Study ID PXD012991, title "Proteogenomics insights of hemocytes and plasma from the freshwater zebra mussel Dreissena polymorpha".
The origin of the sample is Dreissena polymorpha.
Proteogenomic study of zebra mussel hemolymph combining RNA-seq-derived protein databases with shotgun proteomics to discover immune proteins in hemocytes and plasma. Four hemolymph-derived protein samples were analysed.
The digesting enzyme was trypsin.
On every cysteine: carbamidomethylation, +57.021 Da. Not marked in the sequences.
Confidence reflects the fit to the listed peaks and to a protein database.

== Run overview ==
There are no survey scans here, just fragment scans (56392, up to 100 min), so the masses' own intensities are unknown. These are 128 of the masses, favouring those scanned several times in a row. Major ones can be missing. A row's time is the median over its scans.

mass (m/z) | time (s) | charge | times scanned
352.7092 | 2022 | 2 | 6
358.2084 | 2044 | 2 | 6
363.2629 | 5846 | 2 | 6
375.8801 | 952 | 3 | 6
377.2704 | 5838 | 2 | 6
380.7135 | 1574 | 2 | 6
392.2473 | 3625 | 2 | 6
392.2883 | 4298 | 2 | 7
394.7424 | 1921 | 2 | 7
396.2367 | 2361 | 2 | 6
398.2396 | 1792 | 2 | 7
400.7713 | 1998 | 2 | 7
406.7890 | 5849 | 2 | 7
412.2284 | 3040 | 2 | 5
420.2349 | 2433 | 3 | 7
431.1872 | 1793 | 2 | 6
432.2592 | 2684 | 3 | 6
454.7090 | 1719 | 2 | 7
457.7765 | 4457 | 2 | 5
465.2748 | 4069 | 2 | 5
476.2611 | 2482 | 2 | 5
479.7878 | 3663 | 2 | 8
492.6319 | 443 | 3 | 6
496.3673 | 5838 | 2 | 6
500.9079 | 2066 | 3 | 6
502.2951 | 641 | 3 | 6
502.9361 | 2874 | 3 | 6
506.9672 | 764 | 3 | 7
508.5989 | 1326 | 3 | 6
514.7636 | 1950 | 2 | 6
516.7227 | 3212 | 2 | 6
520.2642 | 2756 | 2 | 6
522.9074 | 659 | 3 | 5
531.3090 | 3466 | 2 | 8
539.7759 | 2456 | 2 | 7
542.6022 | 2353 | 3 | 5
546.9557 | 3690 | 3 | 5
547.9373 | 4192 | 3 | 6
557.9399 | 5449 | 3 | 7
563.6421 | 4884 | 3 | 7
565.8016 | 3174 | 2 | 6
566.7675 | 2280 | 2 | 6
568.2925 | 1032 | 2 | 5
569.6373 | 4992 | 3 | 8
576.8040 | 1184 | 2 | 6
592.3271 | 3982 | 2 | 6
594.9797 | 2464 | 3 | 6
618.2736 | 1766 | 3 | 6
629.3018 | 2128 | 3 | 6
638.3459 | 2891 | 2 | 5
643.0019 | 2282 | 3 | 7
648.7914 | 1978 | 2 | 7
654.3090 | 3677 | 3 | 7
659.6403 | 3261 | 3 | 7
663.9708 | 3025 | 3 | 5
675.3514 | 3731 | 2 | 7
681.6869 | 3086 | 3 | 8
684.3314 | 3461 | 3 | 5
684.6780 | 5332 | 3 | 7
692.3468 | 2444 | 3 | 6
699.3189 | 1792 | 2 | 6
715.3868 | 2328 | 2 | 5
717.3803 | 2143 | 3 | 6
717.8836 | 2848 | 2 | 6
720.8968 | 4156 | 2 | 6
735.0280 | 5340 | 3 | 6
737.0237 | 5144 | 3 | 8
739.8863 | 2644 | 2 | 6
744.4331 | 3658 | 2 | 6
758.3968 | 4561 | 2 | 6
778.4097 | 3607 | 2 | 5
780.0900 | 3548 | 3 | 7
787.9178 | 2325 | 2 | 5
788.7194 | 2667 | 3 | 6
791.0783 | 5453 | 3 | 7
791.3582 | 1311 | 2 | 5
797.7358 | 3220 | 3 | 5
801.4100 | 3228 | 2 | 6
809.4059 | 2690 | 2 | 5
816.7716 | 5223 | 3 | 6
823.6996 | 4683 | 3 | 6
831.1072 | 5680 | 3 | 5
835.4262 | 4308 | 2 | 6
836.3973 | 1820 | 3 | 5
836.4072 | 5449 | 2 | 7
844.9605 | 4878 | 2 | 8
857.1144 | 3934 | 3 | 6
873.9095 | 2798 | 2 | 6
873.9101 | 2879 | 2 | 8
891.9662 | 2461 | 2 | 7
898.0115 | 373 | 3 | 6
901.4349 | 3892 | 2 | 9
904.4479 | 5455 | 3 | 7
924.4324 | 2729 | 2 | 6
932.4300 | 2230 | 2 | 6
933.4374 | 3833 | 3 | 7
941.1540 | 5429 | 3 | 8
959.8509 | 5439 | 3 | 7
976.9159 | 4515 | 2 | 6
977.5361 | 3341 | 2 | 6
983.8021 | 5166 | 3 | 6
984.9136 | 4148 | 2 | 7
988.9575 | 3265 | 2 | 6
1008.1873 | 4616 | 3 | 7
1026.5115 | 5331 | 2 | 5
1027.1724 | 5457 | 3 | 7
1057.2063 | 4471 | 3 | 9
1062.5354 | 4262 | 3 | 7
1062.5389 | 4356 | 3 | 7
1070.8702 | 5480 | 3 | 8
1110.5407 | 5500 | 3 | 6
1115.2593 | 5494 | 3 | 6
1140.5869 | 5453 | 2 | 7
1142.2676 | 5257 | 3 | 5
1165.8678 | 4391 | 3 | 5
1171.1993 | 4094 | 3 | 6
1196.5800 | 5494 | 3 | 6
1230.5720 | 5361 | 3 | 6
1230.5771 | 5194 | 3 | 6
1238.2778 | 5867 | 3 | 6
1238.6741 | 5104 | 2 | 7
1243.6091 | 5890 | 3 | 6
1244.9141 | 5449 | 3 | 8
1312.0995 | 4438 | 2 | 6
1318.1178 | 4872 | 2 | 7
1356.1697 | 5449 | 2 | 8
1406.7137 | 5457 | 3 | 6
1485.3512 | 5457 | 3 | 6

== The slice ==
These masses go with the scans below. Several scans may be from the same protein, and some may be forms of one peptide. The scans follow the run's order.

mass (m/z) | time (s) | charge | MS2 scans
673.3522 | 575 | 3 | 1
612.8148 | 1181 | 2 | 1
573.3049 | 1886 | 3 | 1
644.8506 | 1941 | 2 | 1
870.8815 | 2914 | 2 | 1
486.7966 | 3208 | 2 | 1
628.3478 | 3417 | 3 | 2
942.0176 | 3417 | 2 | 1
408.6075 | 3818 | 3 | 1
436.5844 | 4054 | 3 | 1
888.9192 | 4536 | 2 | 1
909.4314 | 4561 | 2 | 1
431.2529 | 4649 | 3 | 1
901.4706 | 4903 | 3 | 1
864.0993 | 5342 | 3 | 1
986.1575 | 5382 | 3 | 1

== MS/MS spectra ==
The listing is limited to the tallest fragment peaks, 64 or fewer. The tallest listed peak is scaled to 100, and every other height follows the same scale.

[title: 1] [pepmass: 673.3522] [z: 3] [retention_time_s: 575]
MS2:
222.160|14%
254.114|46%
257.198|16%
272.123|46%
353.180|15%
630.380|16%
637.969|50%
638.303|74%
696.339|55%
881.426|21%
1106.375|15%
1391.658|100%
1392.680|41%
Likeliest peptide: KKPSSVPEGSEQKETTASK
Certainty: low, 60%
Could also be: anything else [low, 40%]
Source protein: AP-2 complex subunit alpha (DPMN_008037, A0A9D4MXL7), if the peptide is right
Peak annotations:
1391.658,y13
696.339,y13^2
254.114,int PSS-H2O
272.123,int PSS
881.426,y17^2
257.198,b2

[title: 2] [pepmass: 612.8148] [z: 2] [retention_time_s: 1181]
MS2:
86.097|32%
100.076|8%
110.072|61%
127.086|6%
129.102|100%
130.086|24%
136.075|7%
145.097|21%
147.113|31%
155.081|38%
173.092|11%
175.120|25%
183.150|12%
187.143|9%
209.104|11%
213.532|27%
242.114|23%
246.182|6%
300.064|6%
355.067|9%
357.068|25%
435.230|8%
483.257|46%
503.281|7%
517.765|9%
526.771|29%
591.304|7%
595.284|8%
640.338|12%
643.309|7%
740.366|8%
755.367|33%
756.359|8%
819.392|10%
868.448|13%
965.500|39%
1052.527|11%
Likeliest peptide: ATSPIDHEQVK
Certainty: very high, 99%
Could also be: n/a
Source protein: AP-2 complex subunit alpha (DPMN_008037, A0A9D4MXL7)
Peak annotations:
129.102,y1-H2O
110.072,H immonium
483.257,y8^2
965.500,y8
155.081,b2-H2O
755.367,y6
86.097,L/I immonium
147.113,y1
526.771,y9^2
130.086,y1-NH3
242.114,b3-H2O
145.097,a2
868.448,y7
640.338,y5
173.092,b2
1052.527,y9
517.765,y9-H2O^2
503.281,y4
246.182,y2

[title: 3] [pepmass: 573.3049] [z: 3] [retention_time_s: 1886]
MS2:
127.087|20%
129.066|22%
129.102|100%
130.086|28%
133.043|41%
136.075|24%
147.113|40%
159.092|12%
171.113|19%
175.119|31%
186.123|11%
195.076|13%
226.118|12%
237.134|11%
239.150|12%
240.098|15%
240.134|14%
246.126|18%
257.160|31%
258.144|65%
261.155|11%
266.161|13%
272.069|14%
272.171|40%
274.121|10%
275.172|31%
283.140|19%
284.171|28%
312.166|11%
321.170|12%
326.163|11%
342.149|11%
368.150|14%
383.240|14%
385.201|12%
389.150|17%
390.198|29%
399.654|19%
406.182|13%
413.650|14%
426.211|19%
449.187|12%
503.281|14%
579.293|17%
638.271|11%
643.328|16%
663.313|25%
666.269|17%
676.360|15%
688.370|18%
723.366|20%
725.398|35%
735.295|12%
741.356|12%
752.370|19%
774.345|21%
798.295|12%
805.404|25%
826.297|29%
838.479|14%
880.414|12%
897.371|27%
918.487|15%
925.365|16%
Likeliest peptide: TPGRDPQQLGGLDVHK
Certainty: high, 90%
Could also be: n/a
Source protein: Ras-related protein Rab-10 (DPMN_082337, A0A9D4BHC5)
Peak annotations:
129.102,y1-H2O
147.113,y1
725.398,y7
130.086,y1-NH3
284.171,y2
752.370,b7
171.113,a2
838.479,y8
383.240,y3
266.161,y2-H2O

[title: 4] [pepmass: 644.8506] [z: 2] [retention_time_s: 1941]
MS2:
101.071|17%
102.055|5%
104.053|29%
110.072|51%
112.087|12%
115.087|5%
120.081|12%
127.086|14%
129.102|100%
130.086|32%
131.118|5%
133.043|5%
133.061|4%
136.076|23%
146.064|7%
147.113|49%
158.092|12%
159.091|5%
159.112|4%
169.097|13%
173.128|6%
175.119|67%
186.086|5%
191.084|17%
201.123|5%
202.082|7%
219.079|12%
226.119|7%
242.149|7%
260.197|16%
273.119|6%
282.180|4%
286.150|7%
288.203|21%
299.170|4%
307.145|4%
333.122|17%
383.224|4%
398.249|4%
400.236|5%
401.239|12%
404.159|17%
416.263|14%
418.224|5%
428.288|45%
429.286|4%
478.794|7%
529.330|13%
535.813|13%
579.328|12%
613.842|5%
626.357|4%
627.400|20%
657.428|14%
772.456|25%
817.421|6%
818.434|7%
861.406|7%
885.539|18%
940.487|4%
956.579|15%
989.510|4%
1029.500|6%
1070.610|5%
Likeliest peptide: MSNALDKTPAIK
Certainty: very high, 99%
Could also be: n/a
Source protein: t-SNARE coiled-coil homology domain-containing protein (DPMN_160642, A0A9D4EN82)
Peak annotations:
129.102,y1-H2O
147.113,y1
428.288,y4
130.086,y1-NH3
104.053,M immonium
772.456,y7
885.539,y8
404.159,b4
191.084,a2
333.122,b3
260.197,y2
956.579,y9
657.428,y6
169.097,int PA
535.813,y10^2
529.330,y5
219.079,b2
579.328,y11^2
158.092,int NA-CO
861.406,b8
202.082,int SN
478.794,y9^2
273.119,int SNA
1029.500,b10
186.086,int NA
1070.610,y10
282.180,int PAI
299.170,int NAL

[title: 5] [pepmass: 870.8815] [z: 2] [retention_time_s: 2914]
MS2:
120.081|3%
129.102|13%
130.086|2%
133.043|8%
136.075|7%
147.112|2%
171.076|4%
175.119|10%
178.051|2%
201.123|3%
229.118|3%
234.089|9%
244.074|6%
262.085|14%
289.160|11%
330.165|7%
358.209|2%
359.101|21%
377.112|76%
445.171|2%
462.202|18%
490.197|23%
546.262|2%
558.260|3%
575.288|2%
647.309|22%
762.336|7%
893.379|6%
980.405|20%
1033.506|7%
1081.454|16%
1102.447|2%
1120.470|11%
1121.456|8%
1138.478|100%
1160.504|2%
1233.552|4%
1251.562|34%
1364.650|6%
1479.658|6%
Likeliest peptide: CTDLIGTSMDTQENR
Certainty: very high, 99%
Could also be: n/a
Source protein: t-SNARE coiled-coil homology domain-containing protein (DPMN_160642, A0A9D4EN82)
Peak annotations:
1138.478,y10
377.112,b3
1251.562,y11
490.197,b4
647.309,y5
359.101,b3-H2O
980.405,y8
462.202,a4
1081.454,y9
262.085,b2
1120.470,y10-H2O
289.160,y2
175.119,y1
234.089,a2
1121.456,y10-NH3
133.043,a1
762.336,y6
330.165,int TDL
244.074,b2-H2O
893.379,y7
1364.650,y12
1233.552,y11-H2O
201.123,int DL-CO
229.118,int DL
546.262,y4

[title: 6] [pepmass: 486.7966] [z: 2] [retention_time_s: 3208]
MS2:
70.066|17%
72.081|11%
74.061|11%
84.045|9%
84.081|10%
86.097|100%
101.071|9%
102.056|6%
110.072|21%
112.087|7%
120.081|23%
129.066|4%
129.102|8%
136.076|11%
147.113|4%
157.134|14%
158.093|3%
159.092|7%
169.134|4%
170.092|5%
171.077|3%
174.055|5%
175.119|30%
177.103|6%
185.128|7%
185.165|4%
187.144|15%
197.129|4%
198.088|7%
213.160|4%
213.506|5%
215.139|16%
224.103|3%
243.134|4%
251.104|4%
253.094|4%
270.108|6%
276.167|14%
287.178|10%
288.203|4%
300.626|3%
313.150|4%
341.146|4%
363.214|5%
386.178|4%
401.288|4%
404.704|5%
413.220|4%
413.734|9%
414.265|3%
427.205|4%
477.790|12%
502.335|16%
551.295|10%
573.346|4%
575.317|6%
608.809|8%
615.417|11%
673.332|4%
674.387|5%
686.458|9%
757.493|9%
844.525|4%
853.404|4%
Likeliest peptide: QSAALTLLR
Certainty: very high, 99%
Could also be: n/a
Source protein: AP-2 complex subunit alpha (DPMN_008037, A0A9D4MXL7)
Peak annotations:
86.097,L/I immonium
175.119,y1
502.335,y4
477.790,p-H2O^2
74.061,T immonium
615.417,y5
101.071,a1
757.493,y7
84.045,Q-NH3 immonium
686.458,y6
112.087,R-NH3 immonium
198.088,b2-H2O
270.108,b3-NH3
401.288,y3
844.525,y8
341.146,b4-NH3
288.203,y2
158.093,y1-NH3

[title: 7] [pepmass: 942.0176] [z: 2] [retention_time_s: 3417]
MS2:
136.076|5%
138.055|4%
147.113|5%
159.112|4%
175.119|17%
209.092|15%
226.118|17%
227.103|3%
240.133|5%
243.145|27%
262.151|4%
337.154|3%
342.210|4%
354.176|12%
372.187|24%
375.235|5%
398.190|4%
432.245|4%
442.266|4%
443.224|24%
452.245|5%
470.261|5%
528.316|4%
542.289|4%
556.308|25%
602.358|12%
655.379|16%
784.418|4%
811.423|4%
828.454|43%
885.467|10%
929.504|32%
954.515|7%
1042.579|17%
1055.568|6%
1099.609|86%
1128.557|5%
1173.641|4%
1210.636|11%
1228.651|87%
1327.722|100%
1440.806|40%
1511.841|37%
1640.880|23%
Likeliest peptide: NKEAIVEGLTPEQVISR
Certainty: very high, 99%
Could also be: n/a
Source protein: t-SNARE coiled-coil homology domain-containing protein (DPMN_160642, A0A9D4EN82)
Peak annotations:
1327.722,y12
1228.651,y11
1099.609,y10
828.454,y7
1440.806,y13
1511.841,y14
929.504,y8
243.145,b2
556.308,b5
372.187,b3
443.224,b4
1640.880,y15
226.118,b2-NH3
175.119,y1
1042.579,y9
655.379,b6
209.092,int PE-H2O
602.358,y5
354.176,b3-H2O
1210.636,y11-H2O
954.515,b9
1055.568,b10
375.235,y3
470.261,int EQVI
784.418,b7
262.151,y2
528.316,a5
811.423,y7-NH3
442.266,int KEAI
227.103,int PE

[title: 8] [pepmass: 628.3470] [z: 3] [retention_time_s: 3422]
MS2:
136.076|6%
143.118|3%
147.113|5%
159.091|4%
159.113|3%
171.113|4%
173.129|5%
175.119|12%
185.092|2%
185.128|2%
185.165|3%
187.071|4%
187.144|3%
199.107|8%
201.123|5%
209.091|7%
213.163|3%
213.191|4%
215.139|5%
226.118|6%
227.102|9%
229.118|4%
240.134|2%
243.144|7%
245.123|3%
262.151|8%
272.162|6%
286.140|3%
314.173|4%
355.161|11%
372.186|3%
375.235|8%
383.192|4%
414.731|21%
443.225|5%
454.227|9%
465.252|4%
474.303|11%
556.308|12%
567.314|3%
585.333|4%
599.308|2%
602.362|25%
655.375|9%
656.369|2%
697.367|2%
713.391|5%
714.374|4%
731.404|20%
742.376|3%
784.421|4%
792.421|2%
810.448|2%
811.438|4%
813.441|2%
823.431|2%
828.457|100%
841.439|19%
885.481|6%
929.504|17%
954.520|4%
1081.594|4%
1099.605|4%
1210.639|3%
Same neutral mass as scan 7, in a different charge state and at about the same time. Shared peaks include scan 7's b9, y1, y2, y3, y5, y7, y8 and y10.
Likeliest peptide: NKEAIVEGLTPEQVISR
Certainty: very high, 99%
Could also be: n/a
Source protein: t-SNARE coiled-coil homology domain-containing protein (DPMN_160642, A0A9D4EN82)
Peak annotations:
828.457,y7
602.362,y5
414.731,y7^2
731.404,y6
841.439,b8
929.504,y8
175.119,y1
556.308,b5
355.161,b3-NH3
474.303,y4
227.102,int PE
655.375,b6
454.227,int PEQV
375.235,y3
199.107,int TP
262.151,y2
243.144,b2
209.091,int PE-H2O
226.118,b2-NH3
272.162,int GLT
443.225,b4
215.139,int LT
173.129,int IS-CO
713.391,y6-H2O
201.123,int IS
229.118,int VE
954.520,b9
1099.605,y10
585.333,y5-NH3
1081.594,y10-H2O
187.071,int EG
714.374,y6-NH3
465.252,y8^2
314.173,int EAI
811.438,b15^2
171.113,int GL
784.421,b7
143.118,int GL-CO
286.140,int VEG
567.314,int PEQVI
372.186,b3
245.123,y2-NH3
187.144,int LT-CO
1210.639,y11-H2O
810.448,y7-H2O
185.128,int AI
823.431,b8-H2O
813.441,a8

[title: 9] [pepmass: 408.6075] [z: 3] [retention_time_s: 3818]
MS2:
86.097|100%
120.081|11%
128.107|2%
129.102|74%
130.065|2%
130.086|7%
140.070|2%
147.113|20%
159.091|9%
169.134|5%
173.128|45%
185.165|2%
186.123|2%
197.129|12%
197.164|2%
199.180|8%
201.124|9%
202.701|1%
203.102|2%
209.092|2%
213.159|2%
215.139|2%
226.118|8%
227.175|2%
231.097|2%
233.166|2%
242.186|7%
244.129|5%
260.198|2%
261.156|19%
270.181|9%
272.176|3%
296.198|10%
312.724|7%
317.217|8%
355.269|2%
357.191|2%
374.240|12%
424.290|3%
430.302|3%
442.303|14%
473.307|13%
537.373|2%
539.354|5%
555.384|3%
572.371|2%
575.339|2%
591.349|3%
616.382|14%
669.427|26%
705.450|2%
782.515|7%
Likeliest peptide: ISLKLPVVLNK
Certainty: very high, 99%
Could also be: n/a
Source protein: AP-2 complex subunit alpha (DPMN_008037, A0A9D4MXL7)
Peak annotations:
86.097,L/I immonium
129.102,y1-H2O
173.128,a2
669.427,y6
147.113,y1
261.156,y2
442.303,b4
473.307,y4
374.240,y3
197.129,int PV
296.198,b3-H2O
201.124,b2
130.086,y1-NH3
242.186,int LK
782.515,y7
539.354,b10^2
244.129,y2-NH3
169.134,int PV-CO
424.290,b4-H2O
555.384,b5
185.165,int VL-CO
213.159,int VL
537.373,b5-H2O
572.371,y5
355.269,int LKL

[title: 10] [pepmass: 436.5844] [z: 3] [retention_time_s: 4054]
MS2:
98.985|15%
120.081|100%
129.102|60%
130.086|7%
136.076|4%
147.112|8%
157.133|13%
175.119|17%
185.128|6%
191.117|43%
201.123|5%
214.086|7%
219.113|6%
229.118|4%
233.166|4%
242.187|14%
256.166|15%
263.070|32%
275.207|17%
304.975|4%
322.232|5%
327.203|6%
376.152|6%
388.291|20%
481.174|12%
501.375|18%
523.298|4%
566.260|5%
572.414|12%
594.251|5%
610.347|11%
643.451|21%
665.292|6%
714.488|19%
Likeliest peptide: AFM(+15.99)DLAAAILKK
Certainty: very high, 99%
Could also be: n/a
Source protein: Ras-related protein Rab-10 (DPMN_082337, A0A9D4BHC5)
Peak annotations:
120.081,F immonium
129.102,y1-H2O
191.117,a2
263.070,int M(+15.99)D
643.451,y6
388.291,y3
714.488,y7
501.375,y4
275.207,y2
256.166,int LAA
242.187,int LK
157.133,int LA-CO
481.174,b4
572.414,y5
610.347,y11-NH3^2
147.112,y1
130.086,y1-NH3
185.128,int LA
219.113,b2
665.292,b6
327.203,int LAAA
376.152,int M(+15.99)DL
594.251,b5
322.232,y6^2
566.260,a5
201.123,int DL-CO
229.118,int DL

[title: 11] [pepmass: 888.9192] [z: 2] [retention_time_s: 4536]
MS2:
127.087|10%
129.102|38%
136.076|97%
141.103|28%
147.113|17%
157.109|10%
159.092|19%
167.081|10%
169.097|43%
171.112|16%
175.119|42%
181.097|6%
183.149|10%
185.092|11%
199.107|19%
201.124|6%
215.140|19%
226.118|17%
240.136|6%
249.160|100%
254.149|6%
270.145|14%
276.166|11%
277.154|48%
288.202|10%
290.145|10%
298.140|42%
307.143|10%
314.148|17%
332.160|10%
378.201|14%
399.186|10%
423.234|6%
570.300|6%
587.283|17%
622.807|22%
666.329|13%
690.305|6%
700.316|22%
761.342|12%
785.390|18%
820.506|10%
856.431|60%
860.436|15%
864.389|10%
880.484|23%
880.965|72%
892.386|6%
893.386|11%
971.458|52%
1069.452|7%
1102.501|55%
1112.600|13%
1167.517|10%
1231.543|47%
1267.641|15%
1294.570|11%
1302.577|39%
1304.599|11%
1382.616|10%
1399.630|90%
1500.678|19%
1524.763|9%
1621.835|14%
Likeliest peptide: YITPAEMDANTFFTR
Certainty: very high, 99%
Could also be: n/a
Source protein: AP-2 complex subunit alpha (DPMN_008037, A0A9D4MXL7)
Peak annotations:
249.160,a2
136.076,Y immonium
1399.630,y12
856.431,y7
1102.501,y9
971.458,y8
277.154,b2
1231.543,y10
169.097,int PA
298.140,int PAE
175.119,y1
1302.577,y11
141.103,int PA-CO
700.316,y12^2
215.140,int IT
199.107,int TP
1500.678,y13
785.390,y6
171.112,int TP-CO
270.145,int TPA
378.201,b3
276.166,y2
399.186,int TPAE
157.109,y1-H2O
423.234,y3
181.097,int TP-H2O
570.300,y4

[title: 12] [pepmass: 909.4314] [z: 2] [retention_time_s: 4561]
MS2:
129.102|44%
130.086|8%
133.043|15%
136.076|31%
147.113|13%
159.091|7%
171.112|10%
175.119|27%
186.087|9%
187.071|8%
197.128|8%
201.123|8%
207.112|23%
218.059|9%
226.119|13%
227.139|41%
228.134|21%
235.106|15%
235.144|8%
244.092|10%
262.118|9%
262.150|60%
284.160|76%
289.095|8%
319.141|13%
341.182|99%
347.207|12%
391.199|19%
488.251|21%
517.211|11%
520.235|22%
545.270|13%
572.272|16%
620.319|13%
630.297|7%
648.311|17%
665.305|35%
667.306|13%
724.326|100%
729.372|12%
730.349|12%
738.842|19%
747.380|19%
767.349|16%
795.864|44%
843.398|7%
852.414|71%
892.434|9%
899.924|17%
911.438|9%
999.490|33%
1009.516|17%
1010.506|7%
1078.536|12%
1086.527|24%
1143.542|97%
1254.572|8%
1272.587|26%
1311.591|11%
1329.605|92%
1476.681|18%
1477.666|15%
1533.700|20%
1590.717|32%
Likeliest peptide: (+43.01)-ALGGFGEGSFKGFEESR
Certainty: high, 85%
Could also be: anything else [very low, 15%]
Source protein: t-SNARE coiled-coil homology domain-containing protein (DPMN_160642, A0A9D4EN82)
Peak annotations:
724.326,y6
1143.542,y10
1329.605,y12
852.414,y7
262.150,y2
795.864,y15^2
665.305,y12^2
999.490,y8
1590.717,y15
175.119,y1
1272.587,y11
1086.527,y9
207.112,int SF-CO
520.235,y4
228.134,b2
1533.700,y14
738.842,y13^2
1476.681,y13
572.272,y10^2
767.349,y14^2
235.106,int SF
319.141,int GGFG
667.306,y5
1311.591,y12-H2O
171.112,int LG
244.092,int GEG
262.118,int GGF
187.071,int GE
1254.572,y11-H2O
843.398,y16-H2O^2

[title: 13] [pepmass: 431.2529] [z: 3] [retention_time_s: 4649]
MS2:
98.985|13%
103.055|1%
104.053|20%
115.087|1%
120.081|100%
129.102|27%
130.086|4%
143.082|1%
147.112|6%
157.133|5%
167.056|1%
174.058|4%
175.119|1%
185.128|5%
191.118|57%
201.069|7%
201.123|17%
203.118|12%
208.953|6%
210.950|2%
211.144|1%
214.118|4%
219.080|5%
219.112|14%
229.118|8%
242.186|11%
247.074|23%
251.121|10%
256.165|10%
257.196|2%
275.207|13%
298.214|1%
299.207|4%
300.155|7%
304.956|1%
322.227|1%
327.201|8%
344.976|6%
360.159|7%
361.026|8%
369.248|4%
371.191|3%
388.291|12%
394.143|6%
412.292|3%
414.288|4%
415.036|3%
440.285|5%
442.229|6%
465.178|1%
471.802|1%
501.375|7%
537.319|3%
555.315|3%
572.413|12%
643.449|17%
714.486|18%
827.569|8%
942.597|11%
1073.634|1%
Against scan 10, this peptide measures about 15.99 Da lighter. The peaks in common include that scan's y1, y2, y3, y4, y5, y6, y6^2 and y7. Moved by the same mass: that scan's b4 to 465.178.
Likeliest peptide: AFMDLAAAILKK
Certainty: very high, 99%
Could also be: n/a
Source protein: Ras-related protein Rab-10 (DPMN_082337, A0A9D4BHC5)
Peak annotations:
120.081,F immonium
191.118,a2
129.102,y1-H2O
247.074,int MD
104.053,M immonium
714.486,y7
201.123,int DL-CO
643.449,y6
219.112,b2
275.207,y2
388.291,y3
572.413,y5
942.597,y9
242.186,int LK
256.165,int LAA
327.201,int LAAA
827.569,y8
229.118,int DL
360.159,int MDL
501.375,y4
300.155,int DLA
394.143,int FMD
147.112,y1
219.080,int MD-CO
157.133,int LA-CO
185.128,int LA
369.248,int AAIL
414.288,y8^2
130.086,y1-NH3
214.118,int AAA
371.191,int DLAA
537.319,y10^2
257.196,y2-H2O
322.227,y6^2
465.178,b4
471.802,y9^2
298.214,int AIL
143.082,int AA
115.087,int AA-CO
1073.634,y10

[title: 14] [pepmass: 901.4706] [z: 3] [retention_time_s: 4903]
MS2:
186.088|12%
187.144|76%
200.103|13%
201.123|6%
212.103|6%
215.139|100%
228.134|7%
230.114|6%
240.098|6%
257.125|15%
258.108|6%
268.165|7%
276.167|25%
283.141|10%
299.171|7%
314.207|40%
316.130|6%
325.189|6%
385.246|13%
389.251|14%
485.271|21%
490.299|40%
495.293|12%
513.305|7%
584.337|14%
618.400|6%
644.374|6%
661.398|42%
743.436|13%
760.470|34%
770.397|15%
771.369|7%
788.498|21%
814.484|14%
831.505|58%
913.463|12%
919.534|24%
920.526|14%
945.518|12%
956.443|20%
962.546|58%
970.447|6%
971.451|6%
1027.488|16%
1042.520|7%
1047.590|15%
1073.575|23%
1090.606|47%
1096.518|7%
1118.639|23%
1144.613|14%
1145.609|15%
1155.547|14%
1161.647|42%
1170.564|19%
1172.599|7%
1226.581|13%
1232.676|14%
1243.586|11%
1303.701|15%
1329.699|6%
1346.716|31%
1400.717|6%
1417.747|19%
Likeliest peptide: unassigned

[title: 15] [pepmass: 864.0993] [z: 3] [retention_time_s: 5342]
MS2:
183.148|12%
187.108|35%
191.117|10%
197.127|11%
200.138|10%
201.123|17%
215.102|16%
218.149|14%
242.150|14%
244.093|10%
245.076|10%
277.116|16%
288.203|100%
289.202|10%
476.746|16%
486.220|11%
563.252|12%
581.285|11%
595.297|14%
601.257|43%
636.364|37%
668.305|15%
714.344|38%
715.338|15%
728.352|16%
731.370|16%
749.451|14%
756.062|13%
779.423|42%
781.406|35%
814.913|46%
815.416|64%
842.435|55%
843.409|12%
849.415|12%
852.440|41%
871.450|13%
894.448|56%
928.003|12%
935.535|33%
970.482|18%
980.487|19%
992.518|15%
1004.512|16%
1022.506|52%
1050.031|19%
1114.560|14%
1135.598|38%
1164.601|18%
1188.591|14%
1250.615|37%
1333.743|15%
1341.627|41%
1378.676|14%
Likeliest peptide: DREAELKQLEQDIQDIACIFR
Certainty: very high, 99%
Could also be: n/a
Source protein: t-SNARE coiled-coil homology domain-containing protein (DPMN_160642, A0A9D4EN82)
Peak annotations:
894.448,y7
842.435,b7
1022.506,y8
601.257,b5
779.423,y6
714.344,b6
1135.598,y9
1250.615,y10
970.482,b8
476.746,b8-H2O^2
728.352,b12^2
595.297,y4
1378.676,y11
486.220,int LEQD

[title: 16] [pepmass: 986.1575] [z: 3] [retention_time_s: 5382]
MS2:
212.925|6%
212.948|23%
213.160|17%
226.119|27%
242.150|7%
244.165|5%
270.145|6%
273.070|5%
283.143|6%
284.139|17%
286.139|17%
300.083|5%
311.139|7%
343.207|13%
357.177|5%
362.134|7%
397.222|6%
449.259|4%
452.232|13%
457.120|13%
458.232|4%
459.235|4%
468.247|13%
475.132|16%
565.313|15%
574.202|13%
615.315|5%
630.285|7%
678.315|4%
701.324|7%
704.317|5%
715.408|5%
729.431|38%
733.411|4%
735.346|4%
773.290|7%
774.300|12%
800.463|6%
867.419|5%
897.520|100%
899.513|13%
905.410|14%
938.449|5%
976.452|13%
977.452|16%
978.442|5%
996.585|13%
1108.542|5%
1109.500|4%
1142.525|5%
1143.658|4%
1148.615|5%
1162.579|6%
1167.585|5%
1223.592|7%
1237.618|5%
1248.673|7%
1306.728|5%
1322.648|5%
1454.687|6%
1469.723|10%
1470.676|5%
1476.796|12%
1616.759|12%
Likeliest peptide: IVTSSYTDLQDYTYYFVPAPWLSVK
Certainty: high, 90%
Could also be: n/a
Source protein: AP-2 complex subunit alpha (DPMN_008037, A0A9D4MXL7)
Peak annotations:
897.520,y8
729.431,y6
213.160,b2
565.313,int PAPWL
996.585,y9
452.232,int PAPW
1223.592,b11
397.222,int PWL
800.463,y7
867.419,b8
1470.676,b13-NH3
1306.728,y11
1108.542,b10
357.177,int DLQ
1143.658,y10
449.259,y8^2

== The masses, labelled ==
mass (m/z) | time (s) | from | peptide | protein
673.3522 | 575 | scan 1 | KKPSSVPEGSEQKETTASK (uncertain) | AP-2 complex subunit alpha (A0A9D4MXL7), if the peptide is right
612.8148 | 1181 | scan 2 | ATSPIDHEQVK | AP-2 complex subunit alpha (A0A9D4MXL7)
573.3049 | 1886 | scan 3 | TPGRDPQQLGGLDVHK | Ras-related protein Rab-10 (A0A9D4BHC5)
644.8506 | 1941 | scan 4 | MSNALDKTPAIK | t-SNARE coiled-coil homology domain-containing protein (A0A9D4EN82)
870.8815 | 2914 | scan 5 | CTDLIGTSMDTQENR | t-SNARE coiled-coil homology domain-containing protein (A0A9D4EN82)
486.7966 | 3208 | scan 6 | QSAALTLLR | AP-2 complex subunit alpha (A0A9D4MXL7)
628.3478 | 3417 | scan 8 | NKEAIVEGLTPEQVISR | t-SNARE coiled-coil homology domain-containing protein (A0A9D4EN82)
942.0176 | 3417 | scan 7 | NKEAIVEGLTPEQVISR | t-SNARE coiled-coil homology domain-containing protein (A0A9D4EN82)
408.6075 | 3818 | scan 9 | ISLKLPVVLNK | AP-2 complex subunit alpha (A0A9D4MXL7)
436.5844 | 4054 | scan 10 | AFM(+15.99)DLAAAILKK | Ras-related protein Rab-10 (A0A9D4BHC5)
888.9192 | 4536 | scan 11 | YITPAEMDANTFFTR | AP-2 complex subunit alpha (A0A9D4MXL7)
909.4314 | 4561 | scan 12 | (+43.01)-ALGGFGEGSFKGFEESR | t-SNARE coiled-coil homology domain-containing protein (A0A9D4EN82)
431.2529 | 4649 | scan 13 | AFMDLAAAILKK | Ras-related protein Rab-10 (A0A9D4BHC5)
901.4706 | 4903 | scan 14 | not assigned | -
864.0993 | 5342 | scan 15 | DREAELKQLEQDIQDIACIFR | t-SNARE coiled-coil homology domain-containing protein (A0A9D4EN82)
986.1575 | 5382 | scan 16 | IVTSSYTDLQDYTYYFVPAPWLSVK | AP-2 complex subunit alpha (A0A9D4MXL7)

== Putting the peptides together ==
- Scans 2, 6, 9, 11 and 16: 5 peptides of AP-2 complex subunit alpha (DPMN_008037, A0A9D4MXL7). These scans cover residues 165-173, 235-259, 842-867 and 884-894 of its 903 residues. Scan 1 may belong here too.
- Scans 3, 10 and 13: 2 peptides of Ras-related protein Rab-10 (DPMN_082337, A0A9D4BHC5). These scans cover residues 162-189 of its 199 residues.
- Scans 4, 5, 7, 8, 12 and 15: 5 peptides of t-SNARE coiled-coil homology domain-containing protein (DPMN_160642, A0A9D4EN82). These scans cover residues 2-35, 50-64, 88-99 and 174-194 of its 267 residues.